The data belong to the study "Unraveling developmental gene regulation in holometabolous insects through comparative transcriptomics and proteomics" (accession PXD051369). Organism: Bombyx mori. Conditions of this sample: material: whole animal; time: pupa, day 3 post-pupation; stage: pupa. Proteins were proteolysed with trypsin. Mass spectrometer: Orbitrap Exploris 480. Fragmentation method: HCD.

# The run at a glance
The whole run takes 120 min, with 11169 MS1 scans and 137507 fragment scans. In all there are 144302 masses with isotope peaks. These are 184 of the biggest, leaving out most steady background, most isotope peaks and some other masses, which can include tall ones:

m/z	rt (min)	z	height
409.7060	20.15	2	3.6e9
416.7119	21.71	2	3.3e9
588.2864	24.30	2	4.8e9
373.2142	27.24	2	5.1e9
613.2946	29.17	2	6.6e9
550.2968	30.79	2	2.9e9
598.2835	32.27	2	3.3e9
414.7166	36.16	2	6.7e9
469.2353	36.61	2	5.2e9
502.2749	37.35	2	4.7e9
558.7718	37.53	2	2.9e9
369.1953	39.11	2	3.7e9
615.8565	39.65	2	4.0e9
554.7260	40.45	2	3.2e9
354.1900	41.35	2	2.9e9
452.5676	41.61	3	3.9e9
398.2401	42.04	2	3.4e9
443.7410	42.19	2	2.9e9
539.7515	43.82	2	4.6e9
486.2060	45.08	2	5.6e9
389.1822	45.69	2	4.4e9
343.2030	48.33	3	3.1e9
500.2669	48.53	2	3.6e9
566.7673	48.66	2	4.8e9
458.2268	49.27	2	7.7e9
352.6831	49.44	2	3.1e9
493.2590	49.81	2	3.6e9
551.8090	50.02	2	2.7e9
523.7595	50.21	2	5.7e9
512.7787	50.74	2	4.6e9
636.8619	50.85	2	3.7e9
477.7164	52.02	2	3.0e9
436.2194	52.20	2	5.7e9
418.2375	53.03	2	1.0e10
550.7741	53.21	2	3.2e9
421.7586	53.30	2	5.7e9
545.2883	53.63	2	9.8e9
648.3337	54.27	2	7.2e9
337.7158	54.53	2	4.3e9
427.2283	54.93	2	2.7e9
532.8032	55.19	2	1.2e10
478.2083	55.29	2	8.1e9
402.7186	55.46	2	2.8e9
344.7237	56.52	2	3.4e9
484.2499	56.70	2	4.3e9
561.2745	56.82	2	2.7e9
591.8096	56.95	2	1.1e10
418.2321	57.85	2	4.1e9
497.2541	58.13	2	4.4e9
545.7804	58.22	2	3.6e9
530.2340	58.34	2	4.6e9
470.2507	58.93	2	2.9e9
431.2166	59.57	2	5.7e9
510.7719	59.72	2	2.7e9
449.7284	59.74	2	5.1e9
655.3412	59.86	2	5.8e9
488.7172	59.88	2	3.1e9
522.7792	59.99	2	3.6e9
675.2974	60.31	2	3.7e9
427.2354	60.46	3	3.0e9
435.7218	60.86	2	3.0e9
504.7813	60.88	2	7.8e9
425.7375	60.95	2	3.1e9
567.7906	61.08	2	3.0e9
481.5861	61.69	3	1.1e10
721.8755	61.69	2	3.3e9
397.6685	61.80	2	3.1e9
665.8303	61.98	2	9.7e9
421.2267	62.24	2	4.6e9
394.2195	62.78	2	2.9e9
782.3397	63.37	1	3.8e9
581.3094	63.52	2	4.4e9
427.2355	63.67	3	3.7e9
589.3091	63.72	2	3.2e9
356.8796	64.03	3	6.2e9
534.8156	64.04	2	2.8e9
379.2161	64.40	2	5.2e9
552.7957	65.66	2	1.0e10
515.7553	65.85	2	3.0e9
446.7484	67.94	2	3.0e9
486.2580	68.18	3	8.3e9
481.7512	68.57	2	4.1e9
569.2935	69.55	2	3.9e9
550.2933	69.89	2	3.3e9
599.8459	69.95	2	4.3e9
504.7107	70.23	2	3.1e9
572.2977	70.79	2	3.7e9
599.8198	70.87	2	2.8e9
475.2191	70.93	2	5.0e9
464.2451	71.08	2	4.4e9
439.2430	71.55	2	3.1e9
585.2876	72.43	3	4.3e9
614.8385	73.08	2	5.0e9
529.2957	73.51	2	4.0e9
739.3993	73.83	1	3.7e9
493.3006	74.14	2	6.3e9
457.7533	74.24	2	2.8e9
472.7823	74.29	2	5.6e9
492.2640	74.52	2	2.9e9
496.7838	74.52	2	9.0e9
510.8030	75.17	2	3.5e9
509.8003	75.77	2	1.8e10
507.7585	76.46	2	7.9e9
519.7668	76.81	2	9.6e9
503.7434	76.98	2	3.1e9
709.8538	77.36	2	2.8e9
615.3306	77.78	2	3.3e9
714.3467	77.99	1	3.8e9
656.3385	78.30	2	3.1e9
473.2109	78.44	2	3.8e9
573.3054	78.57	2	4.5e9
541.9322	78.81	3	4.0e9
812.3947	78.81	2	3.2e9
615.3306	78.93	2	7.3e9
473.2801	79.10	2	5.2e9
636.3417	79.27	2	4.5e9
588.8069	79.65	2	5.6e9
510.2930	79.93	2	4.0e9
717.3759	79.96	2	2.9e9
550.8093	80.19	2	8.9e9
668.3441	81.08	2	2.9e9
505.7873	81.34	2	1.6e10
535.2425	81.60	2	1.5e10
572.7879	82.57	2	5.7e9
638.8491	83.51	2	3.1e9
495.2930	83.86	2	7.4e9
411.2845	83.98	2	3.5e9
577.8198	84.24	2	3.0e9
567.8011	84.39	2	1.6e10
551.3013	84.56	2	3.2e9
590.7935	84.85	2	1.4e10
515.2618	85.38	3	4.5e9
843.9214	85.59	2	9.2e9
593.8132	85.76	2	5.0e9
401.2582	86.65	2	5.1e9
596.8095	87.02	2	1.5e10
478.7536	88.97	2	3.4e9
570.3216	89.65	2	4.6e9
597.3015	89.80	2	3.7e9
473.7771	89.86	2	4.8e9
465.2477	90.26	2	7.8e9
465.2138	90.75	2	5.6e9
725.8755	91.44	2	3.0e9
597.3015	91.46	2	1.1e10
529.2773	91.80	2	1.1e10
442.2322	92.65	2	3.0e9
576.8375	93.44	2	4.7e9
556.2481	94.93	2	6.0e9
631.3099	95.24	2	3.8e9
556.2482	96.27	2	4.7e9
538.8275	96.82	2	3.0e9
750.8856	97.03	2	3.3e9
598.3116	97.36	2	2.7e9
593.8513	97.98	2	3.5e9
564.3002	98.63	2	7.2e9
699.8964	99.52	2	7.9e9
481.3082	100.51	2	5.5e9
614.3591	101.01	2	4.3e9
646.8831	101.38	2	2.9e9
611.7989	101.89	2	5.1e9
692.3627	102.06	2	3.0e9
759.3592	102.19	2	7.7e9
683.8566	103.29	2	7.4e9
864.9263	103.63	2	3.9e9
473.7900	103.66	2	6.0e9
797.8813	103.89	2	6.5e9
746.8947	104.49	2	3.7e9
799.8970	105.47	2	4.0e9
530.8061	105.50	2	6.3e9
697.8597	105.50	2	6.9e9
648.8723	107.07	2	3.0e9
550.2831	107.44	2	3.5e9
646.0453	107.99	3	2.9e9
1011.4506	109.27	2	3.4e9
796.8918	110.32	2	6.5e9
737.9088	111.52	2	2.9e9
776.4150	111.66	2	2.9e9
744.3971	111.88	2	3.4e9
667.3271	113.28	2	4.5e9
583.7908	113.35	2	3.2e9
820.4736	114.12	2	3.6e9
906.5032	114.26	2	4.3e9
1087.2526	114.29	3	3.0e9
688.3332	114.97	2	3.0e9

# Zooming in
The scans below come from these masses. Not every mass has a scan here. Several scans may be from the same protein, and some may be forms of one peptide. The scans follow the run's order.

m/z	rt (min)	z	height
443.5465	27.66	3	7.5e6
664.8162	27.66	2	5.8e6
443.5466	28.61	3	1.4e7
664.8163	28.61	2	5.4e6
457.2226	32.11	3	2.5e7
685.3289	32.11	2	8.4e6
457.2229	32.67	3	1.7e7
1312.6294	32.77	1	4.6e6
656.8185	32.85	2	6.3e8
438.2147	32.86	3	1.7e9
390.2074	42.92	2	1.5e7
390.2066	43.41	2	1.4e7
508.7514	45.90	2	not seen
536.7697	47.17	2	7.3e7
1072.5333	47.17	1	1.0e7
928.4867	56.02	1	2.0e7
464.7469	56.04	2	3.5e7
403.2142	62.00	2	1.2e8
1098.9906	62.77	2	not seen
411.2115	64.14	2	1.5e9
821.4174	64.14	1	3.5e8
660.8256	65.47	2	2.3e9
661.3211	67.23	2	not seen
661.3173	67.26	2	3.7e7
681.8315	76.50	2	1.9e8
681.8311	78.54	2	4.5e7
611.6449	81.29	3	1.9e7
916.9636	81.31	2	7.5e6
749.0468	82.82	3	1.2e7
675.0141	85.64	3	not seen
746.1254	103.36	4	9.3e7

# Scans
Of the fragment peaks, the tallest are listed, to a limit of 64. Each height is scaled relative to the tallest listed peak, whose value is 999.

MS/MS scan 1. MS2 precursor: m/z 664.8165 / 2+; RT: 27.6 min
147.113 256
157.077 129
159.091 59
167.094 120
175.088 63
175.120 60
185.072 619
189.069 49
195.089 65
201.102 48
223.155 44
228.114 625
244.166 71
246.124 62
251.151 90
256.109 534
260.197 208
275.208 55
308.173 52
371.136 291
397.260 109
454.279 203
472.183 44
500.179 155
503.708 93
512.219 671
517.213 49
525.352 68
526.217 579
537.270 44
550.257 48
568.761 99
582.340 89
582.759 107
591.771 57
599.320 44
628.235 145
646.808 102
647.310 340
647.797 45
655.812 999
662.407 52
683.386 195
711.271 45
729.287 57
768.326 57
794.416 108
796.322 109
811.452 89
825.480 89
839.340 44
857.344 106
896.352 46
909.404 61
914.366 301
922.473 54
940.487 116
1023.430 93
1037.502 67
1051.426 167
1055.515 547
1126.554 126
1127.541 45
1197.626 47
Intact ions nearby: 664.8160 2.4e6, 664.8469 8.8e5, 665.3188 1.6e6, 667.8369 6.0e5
Matches:
1. W[Oxidation]ADEQTQGHIK	0.90
Fragment assignments: y1 = 147.113, imm W = 159.091, internal GH-CO = 167.094, a1 = 175.088, internal GH = 195.089, internal HI-CO = 223.155, a2 = 246.124, internal HI = 251.151, b2-H2O = 256.109, y2 = 260.197, internal GHI = 308.173, b3-H2O = 371.136, y3 = 397.260, y4 = 454.279, b4-H2O = 500.179, b9-H2O^2+ = 526.217, y5 = 582.340, b10-H2O^2+ = 582.759, b5-H2O = 628.235, p-H2O^2+ = 655.812, y6 = 683.386, b6-H2O = 729.287, y7-NH3 = 794.416, y7 = 811.452, b7-H2O = 857.344, b8-H2O = 914.366, y8-H2O = 922.473, y8 = 940.487, y9-H2O = 1037.502, b9-H2O = 1051.426, y9 = 1055.515, y10 = 1126.554

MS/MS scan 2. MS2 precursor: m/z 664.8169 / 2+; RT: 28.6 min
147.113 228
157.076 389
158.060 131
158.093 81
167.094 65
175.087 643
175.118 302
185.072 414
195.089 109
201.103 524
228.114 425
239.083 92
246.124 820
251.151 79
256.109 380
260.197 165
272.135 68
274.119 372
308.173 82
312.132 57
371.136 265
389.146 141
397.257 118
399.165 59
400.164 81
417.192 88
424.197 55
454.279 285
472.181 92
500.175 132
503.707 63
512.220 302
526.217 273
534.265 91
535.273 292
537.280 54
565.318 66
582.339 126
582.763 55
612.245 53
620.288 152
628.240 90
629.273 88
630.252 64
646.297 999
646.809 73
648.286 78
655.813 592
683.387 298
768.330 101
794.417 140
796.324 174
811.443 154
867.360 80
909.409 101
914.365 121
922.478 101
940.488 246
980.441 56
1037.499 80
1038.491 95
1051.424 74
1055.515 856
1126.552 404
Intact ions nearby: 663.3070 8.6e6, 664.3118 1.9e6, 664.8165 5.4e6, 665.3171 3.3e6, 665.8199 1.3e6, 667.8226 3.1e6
The same precursor as scan 1. Shared peaks include scan 1's y3, y4, y5, y6, y7, y8, y9 and y10.
Matches:
1. W[Oxidation]ADEQTQGHIK	0.90
Fragment assignments: y1 = 147.113, internal GH-CO = 167.094, a1 = 175.087, internal GH = 195.089, a2 = 246.124, internal HI = 251.151, b2-H2O = 256.109, y2 = 260.197, b2 = 274.119, internal GHI = 308.173, b3-H2O = 371.136, b3 = 389.146, y3 = 397.257, internal TQGH = 424.197, y4 = 454.279, b4-H2O = 500.175, b9-H2O^2+ = 526.217, y5 = 582.339, b10-H2O^2+ = 582.763, b5-H2O = 628.240, p-H2O^2+ = 655.813, y6 = 683.387, y7-NH3 = 794.417, y7 = 811.443, b8-H2O = 914.365, y8-H2O = 922.478, y8 = 940.488, y9-H2O = 1037.499, y9-NH3 = 1038.491, b9-H2O = 1051.424, y9 = 1055.515, y10 = 1126.552

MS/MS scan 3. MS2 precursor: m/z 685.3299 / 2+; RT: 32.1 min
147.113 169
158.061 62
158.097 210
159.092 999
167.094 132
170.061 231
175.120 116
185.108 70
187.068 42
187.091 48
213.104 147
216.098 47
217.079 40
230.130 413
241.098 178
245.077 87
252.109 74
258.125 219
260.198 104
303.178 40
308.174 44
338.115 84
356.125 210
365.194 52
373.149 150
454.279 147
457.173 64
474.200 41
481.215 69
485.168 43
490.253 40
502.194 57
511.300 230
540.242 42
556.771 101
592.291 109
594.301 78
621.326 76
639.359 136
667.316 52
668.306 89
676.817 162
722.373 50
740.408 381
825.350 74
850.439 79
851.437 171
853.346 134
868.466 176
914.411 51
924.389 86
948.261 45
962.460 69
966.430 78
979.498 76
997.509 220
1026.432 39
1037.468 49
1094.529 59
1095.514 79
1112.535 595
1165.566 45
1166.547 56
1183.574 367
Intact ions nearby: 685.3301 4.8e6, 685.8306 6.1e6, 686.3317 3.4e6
Matches:
1. WADEQTQGH[Carbamidomethyl]IK	0.90
Fragment assignments: y1 = 147.113, imm W = 159.092, a2 = 230.130, internal DE = 245.077, internal GH[Carbamidomethyl] = 252.109, b2 = 258.125, y2 = 260.198, internal H[Carbamidomethyl]I = 308.174, internal GH[Carbamidomethyl]I = 365.194, b3 = 373.149, y3 = 454.279, a4 = 474.200, internal TQGH[Carbamidomethyl] = 481.215, y8-H2O^2+ = 490.253, b4 = 502.194, y4 = 511.300, y9^2+ = 556.771, y10^2+ = 592.291, y5 = 639.359, p-NH3^2+ = 676.817, y6 = 740.408, y7-NH3 = 851.437, y7 = 868.466, y8-H2O = 979.498, y8 = 997.509, y9-H2O = 1094.529, y9-NH3 = 1095.514, y9 = 1112.535, y10-H2O = 1165.566, y10-NH3 = 1166.547, y10 = 1183.574

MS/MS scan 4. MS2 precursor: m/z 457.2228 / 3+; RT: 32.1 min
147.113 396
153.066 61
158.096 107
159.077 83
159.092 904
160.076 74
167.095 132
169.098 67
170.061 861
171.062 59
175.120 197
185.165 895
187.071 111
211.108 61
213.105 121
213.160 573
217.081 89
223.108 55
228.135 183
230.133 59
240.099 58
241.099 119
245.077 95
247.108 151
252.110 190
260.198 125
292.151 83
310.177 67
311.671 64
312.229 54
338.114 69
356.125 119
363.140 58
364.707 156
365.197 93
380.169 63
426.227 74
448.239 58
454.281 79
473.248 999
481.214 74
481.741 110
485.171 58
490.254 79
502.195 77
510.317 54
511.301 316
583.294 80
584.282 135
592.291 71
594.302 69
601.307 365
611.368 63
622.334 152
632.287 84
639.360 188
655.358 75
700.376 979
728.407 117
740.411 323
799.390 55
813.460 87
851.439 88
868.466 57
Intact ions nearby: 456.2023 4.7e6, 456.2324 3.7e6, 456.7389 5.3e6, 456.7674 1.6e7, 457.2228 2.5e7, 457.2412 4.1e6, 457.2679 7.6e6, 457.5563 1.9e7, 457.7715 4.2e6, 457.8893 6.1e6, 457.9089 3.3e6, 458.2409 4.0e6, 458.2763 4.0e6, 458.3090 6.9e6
The same neutral mass as scan 3, in a different charge state and at about the same time. Recurring here: that scan's y1, y2, y3, y4, y5, y6, y7 and y10^2+.
Matches:
1. WADEQTQGH[Carbamidomethyl]IK	0.90
Fragment assignments: y1 = 147.113, imm W = 159.092, y2 = 260.198, y5-NH3^2+ = 311.671, internal GH[Carbamidomethyl]I = 365.197, internal QGH[Carbamidomethyl] = 380.169, y7-NH3^2+ = 426.227, y3 = 454.281, internal TQGH[Carbamidomethyl] = 481.214, y8-H2O^2+ = 490.254, b4 = 502.195, y4 = 511.301, y10^2+ = 592.291, y5-NH3 = 622.334, y5 = 639.360, y6 = 740.411, y7-NH3 = 851.439, y7 = 868.466

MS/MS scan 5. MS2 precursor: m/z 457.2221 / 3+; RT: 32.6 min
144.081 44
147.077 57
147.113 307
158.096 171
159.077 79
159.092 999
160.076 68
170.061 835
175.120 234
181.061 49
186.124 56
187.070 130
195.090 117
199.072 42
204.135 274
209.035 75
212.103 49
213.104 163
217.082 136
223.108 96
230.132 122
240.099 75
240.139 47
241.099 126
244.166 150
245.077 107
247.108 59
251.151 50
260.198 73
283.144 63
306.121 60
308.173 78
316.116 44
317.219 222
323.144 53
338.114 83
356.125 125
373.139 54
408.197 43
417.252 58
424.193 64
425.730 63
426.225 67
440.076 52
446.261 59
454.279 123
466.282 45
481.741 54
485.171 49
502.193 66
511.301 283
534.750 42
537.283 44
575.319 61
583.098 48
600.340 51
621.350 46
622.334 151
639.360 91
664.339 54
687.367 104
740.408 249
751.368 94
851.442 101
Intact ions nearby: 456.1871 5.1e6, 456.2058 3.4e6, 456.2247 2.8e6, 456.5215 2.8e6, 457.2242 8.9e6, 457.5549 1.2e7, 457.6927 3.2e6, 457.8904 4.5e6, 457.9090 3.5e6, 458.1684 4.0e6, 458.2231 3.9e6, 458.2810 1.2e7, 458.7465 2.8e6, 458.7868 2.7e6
Matches:
1. WADEQTQGH[Carbamidomethyl]IK	0.45
2. WADEQTQGHIK[Carbamidomethyl]	0.25
Fragment assignments for the leading candidate: y1 = 147.113, imm W = 159.092, a2 = 230.132, y2 = 260.198, internal ADE = 316.116, internal DEQ = 373.139, y7-H2O^2+ = 425.730, y7-NH3^2+ = 426.225, y3 = 454.279, b4 = 502.193, y4 = 511.301, y5-NH3 = 622.334, y5 = 639.360, y6 = 740.408, y7-NH3 = 851.442

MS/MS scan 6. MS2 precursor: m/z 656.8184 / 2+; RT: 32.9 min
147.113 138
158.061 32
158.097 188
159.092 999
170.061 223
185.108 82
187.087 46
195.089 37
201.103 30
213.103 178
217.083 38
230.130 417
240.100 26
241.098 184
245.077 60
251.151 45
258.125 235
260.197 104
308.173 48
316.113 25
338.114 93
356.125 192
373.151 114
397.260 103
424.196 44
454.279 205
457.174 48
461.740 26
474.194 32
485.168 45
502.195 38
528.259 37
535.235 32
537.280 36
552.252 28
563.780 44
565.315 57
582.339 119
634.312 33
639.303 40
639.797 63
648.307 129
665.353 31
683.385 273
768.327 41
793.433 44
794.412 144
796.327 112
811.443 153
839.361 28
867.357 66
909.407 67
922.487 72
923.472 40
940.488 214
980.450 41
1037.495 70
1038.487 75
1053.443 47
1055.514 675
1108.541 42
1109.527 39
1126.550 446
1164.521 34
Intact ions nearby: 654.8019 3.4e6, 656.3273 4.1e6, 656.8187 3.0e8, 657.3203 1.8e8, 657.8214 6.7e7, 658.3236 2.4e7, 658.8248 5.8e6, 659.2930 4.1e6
Compared with scan 3, the neutral mass is about 57.02 Da lighter. The peaks in common include scan 3's b2, b3, b4, y1 and y2. Moved by the same mass: scan 3's y3 to 397.260, y4 to 454.279, y5 to 582.339, y6 to 683.385, y7 to 811.443.
Matches:
1. WADEQTQGHIK	0.99
Fragment assignments: y1 = 147.113, imm W = 159.092, internal GH = 195.089, internal DE-CO = 217.083, a2 = 230.130, internal DE = 245.077, internal HI = 251.151, b2 = 258.125, y2 = 260.197, internal GHI = 308.173, internal ADE = 316.113, b3 = 373.151, y3 = 397.260, internal TQGH = 424.196, y4 = 454.279, y8-H2O^2+ = 461.740, b4 = 502.195, y9^2+ = 528.259, y10^2+ = 563.780, y5-NH3 = 565.315, y5 = 582.339, p-NH3^2+ = 648.307, y6 = 683.385, y7-H2O = 793.433, y7-NH3 = 794.412, y7 = 811.443, y8 = 940.488, y9-H2O = 1037.495, y9-NH3 = 1038.487, b9 = 1053.443, y9 = 1055.514, y10-H2O = 1108.541, y10-NH3 = 1109.527, y10 = 1126.550

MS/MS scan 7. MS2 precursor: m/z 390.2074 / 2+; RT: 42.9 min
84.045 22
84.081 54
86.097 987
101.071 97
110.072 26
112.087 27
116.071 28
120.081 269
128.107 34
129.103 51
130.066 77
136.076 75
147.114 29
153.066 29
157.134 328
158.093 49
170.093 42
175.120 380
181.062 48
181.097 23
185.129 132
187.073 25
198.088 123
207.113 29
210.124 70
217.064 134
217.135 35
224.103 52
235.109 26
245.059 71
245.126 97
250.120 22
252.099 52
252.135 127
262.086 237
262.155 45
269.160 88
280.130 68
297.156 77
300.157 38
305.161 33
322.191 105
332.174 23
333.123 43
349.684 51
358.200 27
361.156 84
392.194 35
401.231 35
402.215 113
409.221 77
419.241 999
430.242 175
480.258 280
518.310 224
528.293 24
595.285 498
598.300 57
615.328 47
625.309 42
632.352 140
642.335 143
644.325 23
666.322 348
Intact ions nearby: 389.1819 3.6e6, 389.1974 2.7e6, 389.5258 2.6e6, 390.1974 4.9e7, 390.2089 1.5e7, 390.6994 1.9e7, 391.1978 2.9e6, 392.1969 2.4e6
Matches:
1. LADAFSR	0.99
Fragment assignments: imm L/I = 86.097, imm R-NH3 = 112.087, imm F = 120.081, a2 = 157.134, y1-NH3 = 158.093, y1 = 175.120, b2 = 185.129, internal AD = 187.073, internal FS-CO = 207.113, internal FS = 235.109, y2-NH3 = 245.126, y2 = 262.155, b3 = 300.157, y3-NH3 = 392.194, y3 = 409.221, y4 = 480.258, y5 = 595.285, y6 = 666.322

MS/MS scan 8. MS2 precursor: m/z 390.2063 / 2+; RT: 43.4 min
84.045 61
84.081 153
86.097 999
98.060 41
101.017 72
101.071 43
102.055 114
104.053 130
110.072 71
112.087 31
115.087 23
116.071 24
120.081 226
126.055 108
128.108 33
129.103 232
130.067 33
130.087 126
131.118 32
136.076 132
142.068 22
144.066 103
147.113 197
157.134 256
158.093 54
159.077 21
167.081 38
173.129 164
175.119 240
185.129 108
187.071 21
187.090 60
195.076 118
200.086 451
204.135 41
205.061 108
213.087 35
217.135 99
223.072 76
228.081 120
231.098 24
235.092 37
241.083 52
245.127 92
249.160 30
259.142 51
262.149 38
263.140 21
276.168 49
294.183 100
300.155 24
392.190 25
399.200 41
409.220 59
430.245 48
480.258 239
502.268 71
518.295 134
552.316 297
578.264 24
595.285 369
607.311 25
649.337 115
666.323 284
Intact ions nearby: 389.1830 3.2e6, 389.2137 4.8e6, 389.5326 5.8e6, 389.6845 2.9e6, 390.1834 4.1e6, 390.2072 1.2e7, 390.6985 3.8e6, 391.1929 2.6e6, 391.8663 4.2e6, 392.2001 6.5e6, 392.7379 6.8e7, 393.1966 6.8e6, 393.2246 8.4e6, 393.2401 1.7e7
The same precursor as scan 7. The peaks in common include scan 7's b2, b3, y1, y2, y3, y4, y5 and y6.
Matches:
1. LADAFSR	0.99
Fragment assignments: imm L/I = 86.097, imm R-NH3 = 112.087, imm F = 120.081, a2 = 157.134, y1-NH3 = 158.093, internal AD-CO = 159.077, y1 = 175.119, b2 = 185.129, internal AD = 187.071, y2-NH3 = 245.127, y2 = 262.149, b3 = 300.155, y3-NH3 = 392.190, y3 = 409.220, y4 = 480.258, y5-NH3 = 578.264, y5 = 595.285, y6 = 666.323

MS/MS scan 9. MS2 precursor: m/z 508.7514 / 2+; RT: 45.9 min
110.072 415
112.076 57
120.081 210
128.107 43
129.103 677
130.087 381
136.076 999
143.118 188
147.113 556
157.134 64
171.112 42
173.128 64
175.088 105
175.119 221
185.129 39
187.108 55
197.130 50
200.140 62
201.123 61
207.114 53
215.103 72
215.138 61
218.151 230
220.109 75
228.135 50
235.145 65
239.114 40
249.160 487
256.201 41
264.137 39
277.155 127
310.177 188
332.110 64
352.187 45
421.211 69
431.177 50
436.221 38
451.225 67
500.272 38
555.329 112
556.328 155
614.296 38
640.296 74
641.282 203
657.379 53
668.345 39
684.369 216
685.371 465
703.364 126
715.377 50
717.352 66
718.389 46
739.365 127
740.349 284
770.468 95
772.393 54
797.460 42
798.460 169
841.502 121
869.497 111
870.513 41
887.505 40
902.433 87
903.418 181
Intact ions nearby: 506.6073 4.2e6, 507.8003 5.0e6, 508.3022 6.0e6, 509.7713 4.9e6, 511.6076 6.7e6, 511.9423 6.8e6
Matches:
1. IYVSDQ[Deamidated]YK	0.95
Fragment assignments: y1-H2O = 129.103, y1-NH3 = 130.087, imm Y = 136.076, y1 = 147.113, a2 = 249.160, b2 = 277.155, y2 = 310.177, internal SDQ[Deamidated] = 332.110, y3-H2O = 421.211, internal VSDQ[Deamidated] = 431.177, y5 = 641.282, y6 = 740.349, y7 = 903.418

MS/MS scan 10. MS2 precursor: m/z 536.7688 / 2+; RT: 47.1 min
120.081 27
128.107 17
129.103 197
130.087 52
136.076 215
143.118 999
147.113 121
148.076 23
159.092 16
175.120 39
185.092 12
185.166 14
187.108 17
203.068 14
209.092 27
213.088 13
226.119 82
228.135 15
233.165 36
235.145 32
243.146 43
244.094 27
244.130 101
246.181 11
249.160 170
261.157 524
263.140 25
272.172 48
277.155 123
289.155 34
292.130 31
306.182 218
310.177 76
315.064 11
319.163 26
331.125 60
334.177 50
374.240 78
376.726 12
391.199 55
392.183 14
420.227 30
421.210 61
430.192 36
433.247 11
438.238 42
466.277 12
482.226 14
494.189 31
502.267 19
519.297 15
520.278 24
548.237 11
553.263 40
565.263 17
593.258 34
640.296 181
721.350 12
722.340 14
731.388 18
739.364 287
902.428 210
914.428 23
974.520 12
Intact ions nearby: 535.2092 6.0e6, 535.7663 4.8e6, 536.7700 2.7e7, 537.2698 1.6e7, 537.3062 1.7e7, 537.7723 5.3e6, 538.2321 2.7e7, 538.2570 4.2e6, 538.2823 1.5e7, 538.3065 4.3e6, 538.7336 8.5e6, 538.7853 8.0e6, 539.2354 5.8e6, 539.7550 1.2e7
Matches:
1. [Carbamidomethyl]-IYVSDQYK	0.85
Fragment assignments: y1-H2O = 129.103, y1-NH3 = 130.087, imm Y = 136.076, a1 = 143.118, y1 = 147.113, internal VS = 187.108, internal SD = 203.068, internal YV-CO = 235.145, internal DQ = 244.094, internal YV = 263.140, internal QY = 292.130, a2 = 306.182, y2 = 310.177, internal SDQ = 331.125, b2 = 334.177, y3-H2O = 420.227, y3-NH3 = 421.210, internal VSDQ = 430.192, b3 = 433.247, y3 = 438.238, internal SDQY = 494.189, b4-H2O = 502.267, b4 = 520.278, y4 = 553.263, y5 = 640.296, y6-H2O = 721.350, y6-NH3 = 722.340, y6 = 739.364, y7 = 902.428

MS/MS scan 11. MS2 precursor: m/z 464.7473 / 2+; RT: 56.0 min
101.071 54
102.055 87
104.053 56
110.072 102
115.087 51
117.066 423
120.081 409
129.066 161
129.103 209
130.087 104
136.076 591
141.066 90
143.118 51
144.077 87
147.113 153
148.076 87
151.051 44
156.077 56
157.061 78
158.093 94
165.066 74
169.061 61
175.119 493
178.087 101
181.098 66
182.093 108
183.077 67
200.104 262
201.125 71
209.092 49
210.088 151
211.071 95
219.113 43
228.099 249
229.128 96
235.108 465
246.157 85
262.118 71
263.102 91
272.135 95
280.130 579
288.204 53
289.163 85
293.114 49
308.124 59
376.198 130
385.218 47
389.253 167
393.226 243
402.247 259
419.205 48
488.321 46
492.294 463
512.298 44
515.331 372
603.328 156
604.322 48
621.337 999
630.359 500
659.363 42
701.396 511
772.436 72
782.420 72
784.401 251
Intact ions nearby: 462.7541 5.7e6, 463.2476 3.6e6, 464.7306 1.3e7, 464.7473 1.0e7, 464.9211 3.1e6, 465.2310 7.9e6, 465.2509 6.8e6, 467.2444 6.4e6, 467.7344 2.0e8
Matches:
1. [Acetyl]-NAADIINR	0.85
Fragment assignments: a1 = 129.066, b1 = 157.061, y1-NH3 = 158.093, y1 = 175.119, a2 = 200.104, b2-H2O = 210.088, b2-NH3 = 211.071, b2 = 228.099, y2-NH3 = 272.135, y2 = 289.163, y3-NH3 = 385.218, y3 = 402.247, y4 = 515.331, y5 = 630.359, y6 = 701.396, y7 = 772.436

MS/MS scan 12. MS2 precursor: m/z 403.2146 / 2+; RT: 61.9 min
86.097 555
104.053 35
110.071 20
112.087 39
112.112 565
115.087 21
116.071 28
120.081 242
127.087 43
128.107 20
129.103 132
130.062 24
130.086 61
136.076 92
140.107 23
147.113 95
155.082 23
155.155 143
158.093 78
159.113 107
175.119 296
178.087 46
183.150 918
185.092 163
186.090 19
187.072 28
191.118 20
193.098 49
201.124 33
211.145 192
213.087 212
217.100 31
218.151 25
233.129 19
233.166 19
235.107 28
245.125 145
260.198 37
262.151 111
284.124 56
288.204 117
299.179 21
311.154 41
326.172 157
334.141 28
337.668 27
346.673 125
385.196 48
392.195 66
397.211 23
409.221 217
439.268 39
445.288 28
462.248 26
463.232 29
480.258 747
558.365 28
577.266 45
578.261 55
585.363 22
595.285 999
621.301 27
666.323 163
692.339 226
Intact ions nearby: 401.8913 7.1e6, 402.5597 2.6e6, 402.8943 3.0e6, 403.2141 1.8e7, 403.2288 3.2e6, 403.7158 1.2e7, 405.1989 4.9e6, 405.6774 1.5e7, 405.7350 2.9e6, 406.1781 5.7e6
Relative to scan 7, this peptide measures about 26.01 Da heavier. The peaks in common include that scan's y1, y2, y3, y4, y5 and y6. Shifted by that mass: scan 7's b2 to 211.145, b3 to 326.172.
Matches:
1. [Delta:H(2)C(2)]-LADAFSR	0.85
Fragment assignments: imm L/I = 86.097, imm R-NH3 = 112.087, a1 = 112.112, imm F = 120.081, b1 = 140.107, y1-NH3 = 158.093, y1 = 175.119, a2 = 183.150, internal AD = 187.072, b2 = 211.145, internal FS = 235.107, y2-NH3 = 245.125, y2 = 262.151, b3 = 326.172, internal DAF = 334.141, y3-NH3 = 392.195, b4 = 397.211, y3 = 409.221, y4-H2O = 462.248, y4-NH3 = 463.232, y4 = 480.258, y5-NH3 = 578.261, y5 = 595.285, y6 = 666.323

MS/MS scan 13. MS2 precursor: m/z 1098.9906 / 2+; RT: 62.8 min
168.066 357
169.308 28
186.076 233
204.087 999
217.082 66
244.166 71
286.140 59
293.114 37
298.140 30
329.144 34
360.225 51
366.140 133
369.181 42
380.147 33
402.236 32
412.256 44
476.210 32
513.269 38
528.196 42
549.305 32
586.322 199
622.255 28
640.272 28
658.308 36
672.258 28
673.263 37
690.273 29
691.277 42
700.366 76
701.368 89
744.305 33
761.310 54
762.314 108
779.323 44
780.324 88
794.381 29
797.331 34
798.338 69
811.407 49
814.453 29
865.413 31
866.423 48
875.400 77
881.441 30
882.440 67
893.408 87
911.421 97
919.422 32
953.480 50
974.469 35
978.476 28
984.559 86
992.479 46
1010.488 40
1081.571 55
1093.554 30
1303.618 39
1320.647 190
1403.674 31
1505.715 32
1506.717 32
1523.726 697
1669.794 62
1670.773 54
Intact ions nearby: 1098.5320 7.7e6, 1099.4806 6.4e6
Matches:
1. SEVDNIN[Glycan:HexNAc2Hex2Fuc1]FSAPK	0.90
Fragment assignments: HexNAc-2H2O oxonium = 168.066, HexNAc-H2O oxonium = 186.076, HexNAc oxonium = 204.087, b2 = 217.082, y2 = 244.166, b3-H2O = 298.140, internal VDN = 329.144, HexHexNAc oxonium = 366.140, y4 = 402.236, Hex2HexNAc oxonium = 528.196, y5 = 549.305, b6 = 658.308, b8 = 919.422, Y0 = 1320.647, Y1 = 1523.726, Y1+Fuc = 1669.794

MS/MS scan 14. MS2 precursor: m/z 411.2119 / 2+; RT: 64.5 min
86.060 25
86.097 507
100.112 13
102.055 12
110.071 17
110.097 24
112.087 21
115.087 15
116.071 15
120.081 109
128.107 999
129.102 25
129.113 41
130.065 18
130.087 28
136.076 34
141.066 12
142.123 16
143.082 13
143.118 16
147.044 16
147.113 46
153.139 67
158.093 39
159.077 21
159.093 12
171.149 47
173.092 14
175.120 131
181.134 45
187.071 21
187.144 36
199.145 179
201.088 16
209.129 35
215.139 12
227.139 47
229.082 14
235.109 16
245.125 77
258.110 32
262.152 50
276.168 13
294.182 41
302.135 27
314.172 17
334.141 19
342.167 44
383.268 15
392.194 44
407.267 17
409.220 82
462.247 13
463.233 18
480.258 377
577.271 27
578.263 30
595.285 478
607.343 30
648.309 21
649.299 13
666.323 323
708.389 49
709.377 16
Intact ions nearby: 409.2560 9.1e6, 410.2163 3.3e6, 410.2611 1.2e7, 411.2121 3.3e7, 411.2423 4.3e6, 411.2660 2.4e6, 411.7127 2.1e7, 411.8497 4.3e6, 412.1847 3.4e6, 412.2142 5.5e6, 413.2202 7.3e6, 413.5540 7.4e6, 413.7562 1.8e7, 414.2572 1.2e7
Compared with scan 7, the neutral mass is about 42.01 Da heavier. The peaks in common include that scan's y1, y2, y3, y4, y5 and y6. Moved by the same mass: scan 7's b2 to 227.139, b3 to 342.167.
Matches:
1. [Acetyl]-LADAFSR	0.85
Fragment assignments: imm L/I = 86.097, imm R-NH3 = 112.087, imm F = 120.081, a1 = 128.107, imm R = 129.113, y1-NH3 = 158.093, internal AD-CO = 159.077, y1 = 175.120, internal AD = 187.071, a2 = 199.145, b2-H2O = 209.129, b2 = 227.139, internal FS = 235.109, y2-NH3 = 245.125, internal ADA = 258.110, y2 = 262.152, a3 = 314.172, internal DAF = 334.141, b3 = 342.167, y3-NH3 = 392.194, y3 = 409.220, y4-H2O = 462.247, y4-NH3 = 463.233, y4 = 480.258, y5-H2O = 577.271, y5-NH3 = 578.263, y5 = 595.285, y6-H2O = 648.309, y6-NH3 = 649.299, y6 = 666.323

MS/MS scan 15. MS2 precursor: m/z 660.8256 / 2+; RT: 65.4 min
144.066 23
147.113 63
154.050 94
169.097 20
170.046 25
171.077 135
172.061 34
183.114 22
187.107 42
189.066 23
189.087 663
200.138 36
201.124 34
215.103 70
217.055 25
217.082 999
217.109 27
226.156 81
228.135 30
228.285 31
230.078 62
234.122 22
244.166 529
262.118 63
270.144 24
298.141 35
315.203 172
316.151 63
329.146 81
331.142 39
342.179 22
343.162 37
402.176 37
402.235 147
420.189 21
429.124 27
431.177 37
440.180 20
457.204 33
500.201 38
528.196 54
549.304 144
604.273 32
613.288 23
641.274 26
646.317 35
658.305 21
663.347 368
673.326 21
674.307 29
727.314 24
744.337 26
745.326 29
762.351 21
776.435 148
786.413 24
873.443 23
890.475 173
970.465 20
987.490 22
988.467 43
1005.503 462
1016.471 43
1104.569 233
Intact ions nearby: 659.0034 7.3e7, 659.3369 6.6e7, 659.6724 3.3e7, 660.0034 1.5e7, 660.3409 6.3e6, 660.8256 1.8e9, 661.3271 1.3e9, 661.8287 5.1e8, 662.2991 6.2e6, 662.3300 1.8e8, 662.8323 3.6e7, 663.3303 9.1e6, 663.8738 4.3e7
Matches:
1. SEVDNINFSAPK	0.99
Fragment assignments: y1 = 147.113, internal AP = 169.097, internal VD-CO = 187.107, a2 = 189.087, internal NI-CO = 200.138, internal VD = 215.103, b2 = 217.082, y2-H2O = 226.156, internal NI = 228.135, internal DN = 230.078, internal NF-CO = 234.122, y2 = 244.166, internal NF = 262.118, b3-H2O = 298.141, y3 = 315.203, b3 = 316.151, internal VDN = 329.146, internal NIN = 342.179, internal DNI = 343.162, y4 = 402.235, internal NFSA = 420.189, b4 = 431.177, internal DNIN = 457.204, b5-NH3 = 528.196, y5 = 549.304, b6-NH3 = 641.274, y6-NH3 = 646.317, b6 = 658.305, y6 = 663.347, y7 = 776.435, y8-NH3 = 873.443, y8 = 890.475, y9-H2O = 987.490, y9-NH3 = 988.467, y9 = 1005.503, y10 = 1104.569

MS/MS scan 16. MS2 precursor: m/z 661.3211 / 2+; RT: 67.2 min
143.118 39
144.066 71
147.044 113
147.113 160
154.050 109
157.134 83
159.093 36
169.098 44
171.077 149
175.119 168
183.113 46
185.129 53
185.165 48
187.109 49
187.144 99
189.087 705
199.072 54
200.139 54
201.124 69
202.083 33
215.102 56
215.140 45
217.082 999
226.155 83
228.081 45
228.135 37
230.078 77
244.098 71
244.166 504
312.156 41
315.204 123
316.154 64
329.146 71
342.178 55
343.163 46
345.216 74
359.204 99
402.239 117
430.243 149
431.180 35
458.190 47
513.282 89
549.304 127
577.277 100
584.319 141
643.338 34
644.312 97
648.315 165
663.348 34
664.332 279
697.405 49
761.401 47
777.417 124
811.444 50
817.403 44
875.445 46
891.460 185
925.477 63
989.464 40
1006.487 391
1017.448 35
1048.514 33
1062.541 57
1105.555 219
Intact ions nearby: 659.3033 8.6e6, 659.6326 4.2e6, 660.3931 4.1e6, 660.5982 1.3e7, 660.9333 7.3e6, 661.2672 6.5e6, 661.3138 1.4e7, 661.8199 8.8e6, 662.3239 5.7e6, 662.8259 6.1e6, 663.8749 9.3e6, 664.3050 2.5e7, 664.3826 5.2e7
Relative to scan 15, the neutral mass is about 0.99 Da heavier. Recurring here: scan 15's b2, b3, b4, y1, y2, y3, y4 and y5. Shifted by that mass: that scan's y6 to 664.332, y7 to 777.417, y8 to 891.460, y9 to 1006.487, y10 to 1105.555.
Matches:
1. SEVDNIN[Deamidated]FSAPK	0.99
Fragment assignments: y1 = 147.113, internal AP = 169.098, internal VD-CO = 187.109, a2 = 189.087, b2-H2O = 199.072, internal NI-CO = 200.139, internal DN-CO = 202.083, internal VD = 215.102, b2 = 217.082, y2-H2O = 226.155, internal NI = 228.135, internal DN = 230.078, y2 = 244.166, y3 = 315.204, b3 = 316.154, internal VDN = 329.146, internal DNI = 343.163, y4 = 402.239, b4 = 431.180, internal EVDN = 458.190, y5 = 549.304, y6 = 664.332, y7 = 777.417, y8 = 891.460, y9-NH3 = 989.464, y9 = 1006.487, y10 = 1105.555

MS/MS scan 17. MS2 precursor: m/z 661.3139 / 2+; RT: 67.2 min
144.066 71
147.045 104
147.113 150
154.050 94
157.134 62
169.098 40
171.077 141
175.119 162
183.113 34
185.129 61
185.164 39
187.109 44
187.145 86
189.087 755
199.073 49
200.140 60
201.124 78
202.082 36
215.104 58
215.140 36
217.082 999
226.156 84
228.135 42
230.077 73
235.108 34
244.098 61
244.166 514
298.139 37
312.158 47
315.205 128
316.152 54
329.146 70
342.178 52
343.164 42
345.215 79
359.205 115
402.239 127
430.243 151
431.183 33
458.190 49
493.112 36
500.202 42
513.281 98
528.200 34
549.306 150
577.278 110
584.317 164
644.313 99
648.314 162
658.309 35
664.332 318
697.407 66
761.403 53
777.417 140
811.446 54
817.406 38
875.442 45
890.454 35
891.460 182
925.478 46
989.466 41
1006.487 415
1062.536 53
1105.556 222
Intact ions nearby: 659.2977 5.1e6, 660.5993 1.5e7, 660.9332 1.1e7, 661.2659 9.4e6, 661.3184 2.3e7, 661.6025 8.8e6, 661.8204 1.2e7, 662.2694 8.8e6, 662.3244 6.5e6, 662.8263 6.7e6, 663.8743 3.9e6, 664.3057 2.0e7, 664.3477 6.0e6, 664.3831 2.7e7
Same precursor as scan 16 and at about the same time. Recurring here: scan 16's y3, y4, y5, y6, y7, y8, y9 and y10.
Matches:
1. SEVDNIN[Deamidated]FSAPK	0.90
Fragment assignments: y1 = 147.113, internal AP = 169.098, internal VD-CO = 187.109, a2 = 189.087, b2-H2O = 199.073, internal NI-CO = 200.140, internal DN-CO = 202.082, internal VD = 215.104, b2 = 217.082, y2-H2O = 226.156, internal NI = 228.135, internal DN = 230.077, internal FS = 235.108, y2 = 244.166, b3-H2O = 298.139, y3 = 315.205, b3 = 316.152, internal VDN = 329.146, internal DNI = 343.164, y4 = 402.239, b4 = 431.183, internal EVDN = 458.190, b5-NH3 = 528.200, y5 = 549.306, b6 = 658.309, y6 = 664.332, y7 = 777.417, y8 = 891.460, y9-NH3 = 989.466, y9 = 1006.487, y10 = 1105.556

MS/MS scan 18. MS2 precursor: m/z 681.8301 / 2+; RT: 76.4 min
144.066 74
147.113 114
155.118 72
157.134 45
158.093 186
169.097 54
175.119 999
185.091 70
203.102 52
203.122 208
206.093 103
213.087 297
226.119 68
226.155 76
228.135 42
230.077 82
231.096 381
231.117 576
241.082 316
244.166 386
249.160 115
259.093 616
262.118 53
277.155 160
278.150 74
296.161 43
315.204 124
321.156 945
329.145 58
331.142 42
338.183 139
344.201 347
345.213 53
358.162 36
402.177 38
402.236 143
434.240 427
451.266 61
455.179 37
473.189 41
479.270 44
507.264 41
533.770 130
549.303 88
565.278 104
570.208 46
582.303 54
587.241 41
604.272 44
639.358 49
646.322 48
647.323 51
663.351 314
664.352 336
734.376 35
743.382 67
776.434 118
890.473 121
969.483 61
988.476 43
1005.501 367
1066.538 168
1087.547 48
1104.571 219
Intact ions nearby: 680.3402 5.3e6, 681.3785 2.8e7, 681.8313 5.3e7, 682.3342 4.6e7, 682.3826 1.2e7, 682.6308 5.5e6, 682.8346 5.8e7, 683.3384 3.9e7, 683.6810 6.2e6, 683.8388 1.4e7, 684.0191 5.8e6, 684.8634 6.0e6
Compared with scan 15, the neutral mass is about 42.01 Da heavier. The peaks in common include scan 15's y3, y4, y5, y6, y7, y8, y9 and y10. Shifted by that mass: scan 15's b2 to 259.093, b3 to 358.162, b4 to 473.189.
Matches:
1. [Acetyl]-SEVDNINFSAPK	0.75
Fragment assignments: y1 = 147.113, y2-H2O = 226.155, a2 = 231.096, b2-H2O = 241.082, y2 = 244.166, b2 = 259.093, y3 = 315.204, internal VDN = 329.145, b3 = 358.162, y4 = 402.236, b4-H2O = 455.179, b4 = 473.189, y5 = 549.303, b5-NH3 = 570.208, y6-NH3 = 646.322, y6 = 663.351, y7 = 776.434, y8 = 890.473, y9-NH3 = 988.476, y9 = 1005.501, y10-NH3 = 1087.547, y10 = 1104.571

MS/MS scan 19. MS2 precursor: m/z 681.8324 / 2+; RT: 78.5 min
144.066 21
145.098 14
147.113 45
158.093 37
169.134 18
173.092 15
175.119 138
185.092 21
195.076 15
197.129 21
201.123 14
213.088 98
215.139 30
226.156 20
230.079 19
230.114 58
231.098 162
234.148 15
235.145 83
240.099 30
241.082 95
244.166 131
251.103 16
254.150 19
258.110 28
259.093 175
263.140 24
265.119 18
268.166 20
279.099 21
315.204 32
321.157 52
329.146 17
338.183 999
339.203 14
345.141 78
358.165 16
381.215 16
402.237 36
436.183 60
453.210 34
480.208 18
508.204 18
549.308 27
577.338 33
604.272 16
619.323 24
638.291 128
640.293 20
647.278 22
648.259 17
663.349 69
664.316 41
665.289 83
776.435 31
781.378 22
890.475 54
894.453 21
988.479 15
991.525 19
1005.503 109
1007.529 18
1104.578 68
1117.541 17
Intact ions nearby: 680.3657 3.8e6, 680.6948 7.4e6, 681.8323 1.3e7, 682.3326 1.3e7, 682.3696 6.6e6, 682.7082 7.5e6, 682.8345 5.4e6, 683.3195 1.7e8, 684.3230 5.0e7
Relative to scan 15, this peptide measures about 42.01 Da heavier. The peaks in common include scan 15's y3, y4, y5, y6, y7, y8, y9 and y10. Moved by the same mass: that scan's b2 to 259.093, b3 to 358.165.
Matches:
1. [Acetyl]-SEVDNINFSAPK	0.85
Fragment assignments: y1 = 147.113, y2-H2O = 226.156, a2 = 231.098, b2-H2O = 241.082, y2 = 244.166, b2 = 259.093, y3 = 315.204, internal VDN = 329.146, b3 = 358.165, y4 = 402.237, y5 = 549.308, y6 = 663.349, y7 = 776.435, y8 = 890.475, y9-NH3 = 988.479, y9 = 1005.503, y10 = 1104.578

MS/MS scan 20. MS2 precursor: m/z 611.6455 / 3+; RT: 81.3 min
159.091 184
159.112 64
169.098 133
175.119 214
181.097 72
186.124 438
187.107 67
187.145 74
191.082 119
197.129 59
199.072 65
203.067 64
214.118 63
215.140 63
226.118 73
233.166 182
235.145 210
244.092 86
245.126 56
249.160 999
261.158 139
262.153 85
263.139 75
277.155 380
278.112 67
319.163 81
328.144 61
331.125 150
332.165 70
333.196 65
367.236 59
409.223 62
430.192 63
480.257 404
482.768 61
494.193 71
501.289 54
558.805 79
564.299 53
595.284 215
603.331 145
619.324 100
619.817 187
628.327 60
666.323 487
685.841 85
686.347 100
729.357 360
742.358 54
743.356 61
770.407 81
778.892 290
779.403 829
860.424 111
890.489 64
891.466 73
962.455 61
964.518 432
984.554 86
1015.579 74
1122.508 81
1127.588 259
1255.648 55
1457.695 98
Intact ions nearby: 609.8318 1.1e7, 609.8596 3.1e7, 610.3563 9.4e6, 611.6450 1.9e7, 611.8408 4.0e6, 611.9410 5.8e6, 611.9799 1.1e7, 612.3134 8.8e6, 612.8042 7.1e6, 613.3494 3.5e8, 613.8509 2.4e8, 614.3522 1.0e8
Against scan 7, this peptide measures about 1053.51 Da heavier. The peaks in common include scan 7's y1, y2, y3, y4, y5 and y6.
Matches:
1. IYVSDQYK[Carbamidomethyl]LADAFSR	0.90
Fragment assignments: internal VS-CO = 159.112, internal VS-H2O = 169.098, y1 = 175.119, internal VS = 187.107, internal SD = 203.067, internal YV-CO = 235.145, internal DQ = 244.092, y2-NH3 = 245.126, a2 = 249.160, y2 = 262.153, internal YV = 263.139, b2 = 277.155, internal SDQ = 331.125, y3 = 409.223, internal VSDQ = 430.192, y4 = 480.257, y8^2+ = 482.768, internal SDQY = 494.193, y9^2+ = 564.299, y5 = 595.284, y10-H2O^2+ = 619.324, y10^2+ = 628.327, y6 = 666.323, y11^2+ = 685.841, y11^2+ iso1 = 686.347, y12^2+ = 729.357, y13^2+ = 778.892, y7 = 779.403, y14^2+ = 860.424, y8 = 964.518, y9 = 1127.588, y10 = 1255.648, y12 = 1457.695

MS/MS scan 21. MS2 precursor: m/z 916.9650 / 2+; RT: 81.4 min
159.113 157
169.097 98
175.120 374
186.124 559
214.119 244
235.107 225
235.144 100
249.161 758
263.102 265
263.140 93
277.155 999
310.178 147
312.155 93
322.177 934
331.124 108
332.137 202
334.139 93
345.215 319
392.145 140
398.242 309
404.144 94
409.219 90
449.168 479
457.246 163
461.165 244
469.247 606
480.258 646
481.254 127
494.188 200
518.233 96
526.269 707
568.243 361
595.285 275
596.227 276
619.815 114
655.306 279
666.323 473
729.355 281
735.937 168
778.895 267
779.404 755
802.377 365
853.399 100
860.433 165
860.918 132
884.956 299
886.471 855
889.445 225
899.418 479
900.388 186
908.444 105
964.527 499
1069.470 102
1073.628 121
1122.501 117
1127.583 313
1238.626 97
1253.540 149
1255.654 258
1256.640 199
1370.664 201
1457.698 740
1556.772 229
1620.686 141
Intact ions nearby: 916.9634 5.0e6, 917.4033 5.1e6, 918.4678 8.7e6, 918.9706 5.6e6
The same neutral mass as scan 20, in a different charge state and at about the same time. Recurring here: scan 20's y7, y8, y9, y10, y12, y12^2+, y13^2+ and y14^2+.
Matches:
1. IYVSDQYK[Carbamidomethyl]LADAFSR	0.90
Fragment assignments: y1 = 175.120, internal FS = 235.107, internal YV-CO = 235.144, a2 = 249.161, internal YV = 263.140, b2 = 277.155, internal SDQ = 331.124, internal DAF = 334.139, y3 = 409.219, y4 = 480.258, internal SDQY = 494.188, y5 = 595.285, b10^2+ = 619.815, y6 = 666.323, y12^2+ = 729.355, y13^2+ = 778.895, y7 = 779.404, y14^2+ = 860.433, p-NH3^2+ = 908.444, y8 = 964.527, y9 = 1127.583, b10 = 1238.626, y10 = 1255.654, y11 = 1370.664, y12 = 1457.698, y13 = 1556.772

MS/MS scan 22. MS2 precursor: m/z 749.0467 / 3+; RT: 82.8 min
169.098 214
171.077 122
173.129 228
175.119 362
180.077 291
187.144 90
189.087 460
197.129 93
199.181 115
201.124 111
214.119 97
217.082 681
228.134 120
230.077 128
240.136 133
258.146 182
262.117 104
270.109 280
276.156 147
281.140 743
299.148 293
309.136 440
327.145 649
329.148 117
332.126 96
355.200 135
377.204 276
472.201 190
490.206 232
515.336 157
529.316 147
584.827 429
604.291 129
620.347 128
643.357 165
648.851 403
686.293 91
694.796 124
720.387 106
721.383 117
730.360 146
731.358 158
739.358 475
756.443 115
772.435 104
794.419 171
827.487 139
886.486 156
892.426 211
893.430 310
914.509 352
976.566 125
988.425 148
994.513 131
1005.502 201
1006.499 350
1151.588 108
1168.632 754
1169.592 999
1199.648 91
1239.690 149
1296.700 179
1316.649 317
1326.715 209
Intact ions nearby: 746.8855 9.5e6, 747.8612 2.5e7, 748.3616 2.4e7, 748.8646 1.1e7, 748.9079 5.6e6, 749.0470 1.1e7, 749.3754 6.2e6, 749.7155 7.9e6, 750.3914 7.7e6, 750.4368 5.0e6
Matches:
1. SEVDNINFSAPK[Carbamidomethyl]NAADIINR	0.40
Fragment assignments: y1 = 175.119, a2 = 189.087, b2 = 217.082, internal VDN = 329.148, y4 = 515.336, y10^2+ = 584.827, y11^2+ = 620.347, y7 = 772.435, y14^2+ = 794.419, y8 = 886.486, b9-H2O = 988.425, y18-NH3^2+ = 1006.499, y10 = 1168.632, y11 = 1239.690, y12 = 1326.715

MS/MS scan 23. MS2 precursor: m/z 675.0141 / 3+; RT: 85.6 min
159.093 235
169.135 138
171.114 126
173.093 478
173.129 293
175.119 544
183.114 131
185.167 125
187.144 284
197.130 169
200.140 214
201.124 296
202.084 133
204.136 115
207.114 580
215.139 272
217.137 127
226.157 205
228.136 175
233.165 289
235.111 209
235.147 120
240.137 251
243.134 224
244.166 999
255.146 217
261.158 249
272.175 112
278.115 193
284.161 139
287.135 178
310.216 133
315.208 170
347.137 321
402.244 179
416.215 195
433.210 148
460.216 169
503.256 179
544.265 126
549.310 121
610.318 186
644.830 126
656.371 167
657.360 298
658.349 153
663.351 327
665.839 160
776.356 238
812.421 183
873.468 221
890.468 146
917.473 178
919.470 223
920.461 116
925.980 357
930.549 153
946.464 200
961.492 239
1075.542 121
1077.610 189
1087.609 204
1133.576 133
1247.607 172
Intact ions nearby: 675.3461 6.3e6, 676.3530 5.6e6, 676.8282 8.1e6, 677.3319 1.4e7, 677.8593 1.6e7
Relative to scan 15, the neutral mass is about 702.38 Da heavier. Shared peaks include that scan's y2, y3, y4, y5, y6 and y8. Shifted by that mass: that scan's b2 to 919.470 (b8 here), b4 to 1133.576 (b10 here).
Matches:
1. TANLFRSEVDNINFSAPK	0.99
Fragment assignments: b2 = 173.093, y2-H2O = 226.157, y2 = 244.166, b3 = 287.135, y3 = 315.208, y4 = 402.244, y9^2+ = 503.256, y10-NH3^2+ = 544.265, y5 = 549.310, y6 = 663.351, y14^2+ = 812.421, y8-NH3 = 873.468, y8 = 890.468, y16-NH3^2+ = 917.473, b8 = 919.470, y16^2+ = 925.980, y17^2+ = 961.492, b10 = 1133.576, b11 = 1247.607

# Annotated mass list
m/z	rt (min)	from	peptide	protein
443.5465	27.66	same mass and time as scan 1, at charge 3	W[Oxidation]ADEQTQGHIK	Antichymotrypsin-1 (Q03383)
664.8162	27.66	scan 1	W[Oxidation]ADEQTQGHIK	Antichymotrypsin-1 (Q03383)
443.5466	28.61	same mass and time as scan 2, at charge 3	W[Oxidation]ADEQTQGHIK	Antichymotrypsin-1 (Q03383)
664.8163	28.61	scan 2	W[Oxidation]ADEQTQGHIK	Antichymotrypsin-1 (Q03383)
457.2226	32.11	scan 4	WADEQTQGH[Carbamidomethyl]IK	Antichymotrypsin-1 (Q03383)
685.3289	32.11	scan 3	WADEQTQGH[Carbamidomethyl]IK	Antichymotrypsin-1 (Q03383)
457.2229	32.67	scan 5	WADEQTQGH[Carbamidomethyl]IK (only a guess)	Antichymotrypsin-1 (Q03383), if the peptide is right
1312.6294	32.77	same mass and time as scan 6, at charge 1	WADEQTQGHIK	Antichymotrypsin-1 (Q03383)
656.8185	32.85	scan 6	WADEQTQGHIK	Antichymotrypsin-1 (Q03383)
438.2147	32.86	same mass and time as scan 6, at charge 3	WADEQTQGHIK	Antichymotrypsin-1 (Q03383)
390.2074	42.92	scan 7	LADAFSR	Antichymotrypsin-1 (Q03383)
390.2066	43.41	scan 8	LADAFSR	Antichymotrypsin-1 (Q03383)
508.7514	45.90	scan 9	IYVSDQ[Deamidated]YK	Antichymotrypsin-1 (Q03383)
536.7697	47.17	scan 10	[Carbamidomethyl]-IYVSDQYK	Antichymotrypsin-1 (Q03383)
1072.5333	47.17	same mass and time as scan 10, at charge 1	[Carbamidomethyl]-IYVSDQYK	Antichymotrypsin-1 (Q03383)
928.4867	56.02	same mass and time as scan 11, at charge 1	[Acetyl]-NAADIINR	Antichymotrypsin-1 (Q03383)
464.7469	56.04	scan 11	[Acetyl]-NAADIINR	Antichymotrypsin-1 (Q03383)
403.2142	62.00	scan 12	[Delta:H(2)C(2)]-LADAFSR	Antichymotrypsin-1 (Q03383)
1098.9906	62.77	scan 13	SEVDNIN[Glycan:HexNAc2Hex2Fuc1]FSAPK	Antichymotrypsin-1 (Q03383)
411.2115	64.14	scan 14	[Acetyl]-LADAFSR	Antichymotrypsin-1 (Q03383)
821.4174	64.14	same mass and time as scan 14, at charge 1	[Acetyl]-LADAFSR	Antichymotrypsin-1 (Q03383)
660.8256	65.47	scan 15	SEVDNINFSAPK	Antichymotrypsin-1 (Q03383)
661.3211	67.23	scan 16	SEVDNIN[Deamidated]FSAPK	Antichymotrypsin-1 (Q03383)
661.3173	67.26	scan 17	SEVDNIN[Deamidated]FSAPK	Antichymotrypsin-1 (Q03383)
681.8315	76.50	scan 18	[Acetyl]-SEVDNINFSAPK (uncertain)	Antichymotrypsin-1 (Q03383), if the peptide is right
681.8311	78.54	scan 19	[Acetyl]-SEVDNINFSAPK	Antichymotrypsin-1 (Q03383)
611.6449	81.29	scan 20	IYVSDQYK[Carbamidomethyl]LADAFSR	Antichymotrypsin-1 (Q03383)
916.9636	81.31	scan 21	IYVSDQYK[Carbamidomethyl]LADAFSR	Antichymotrypsin-1 (Q03383)
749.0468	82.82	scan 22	SEVDNINFSAPK[Carbamidomethyl]NAADIINR (only a guess)	Antichymotrypsin-1 (Q03383), if the peptide is right
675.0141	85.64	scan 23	TANLFRSEVDNINFSAPK	Antichymotrypsin-1 (Q03383)
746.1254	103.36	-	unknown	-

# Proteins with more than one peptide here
- Scans 1, 2, 3, 4, 6, 7, 8, 9, 10, 11, 12, 13, 14, 15, 16, 17, 19, 20, 21 and 23: 7 peptides of Antichymotrypsin-1 (Q03383). These scans cover residues 116-167 of its 400 residues. Scans 5, 18 and 22 may belong here too.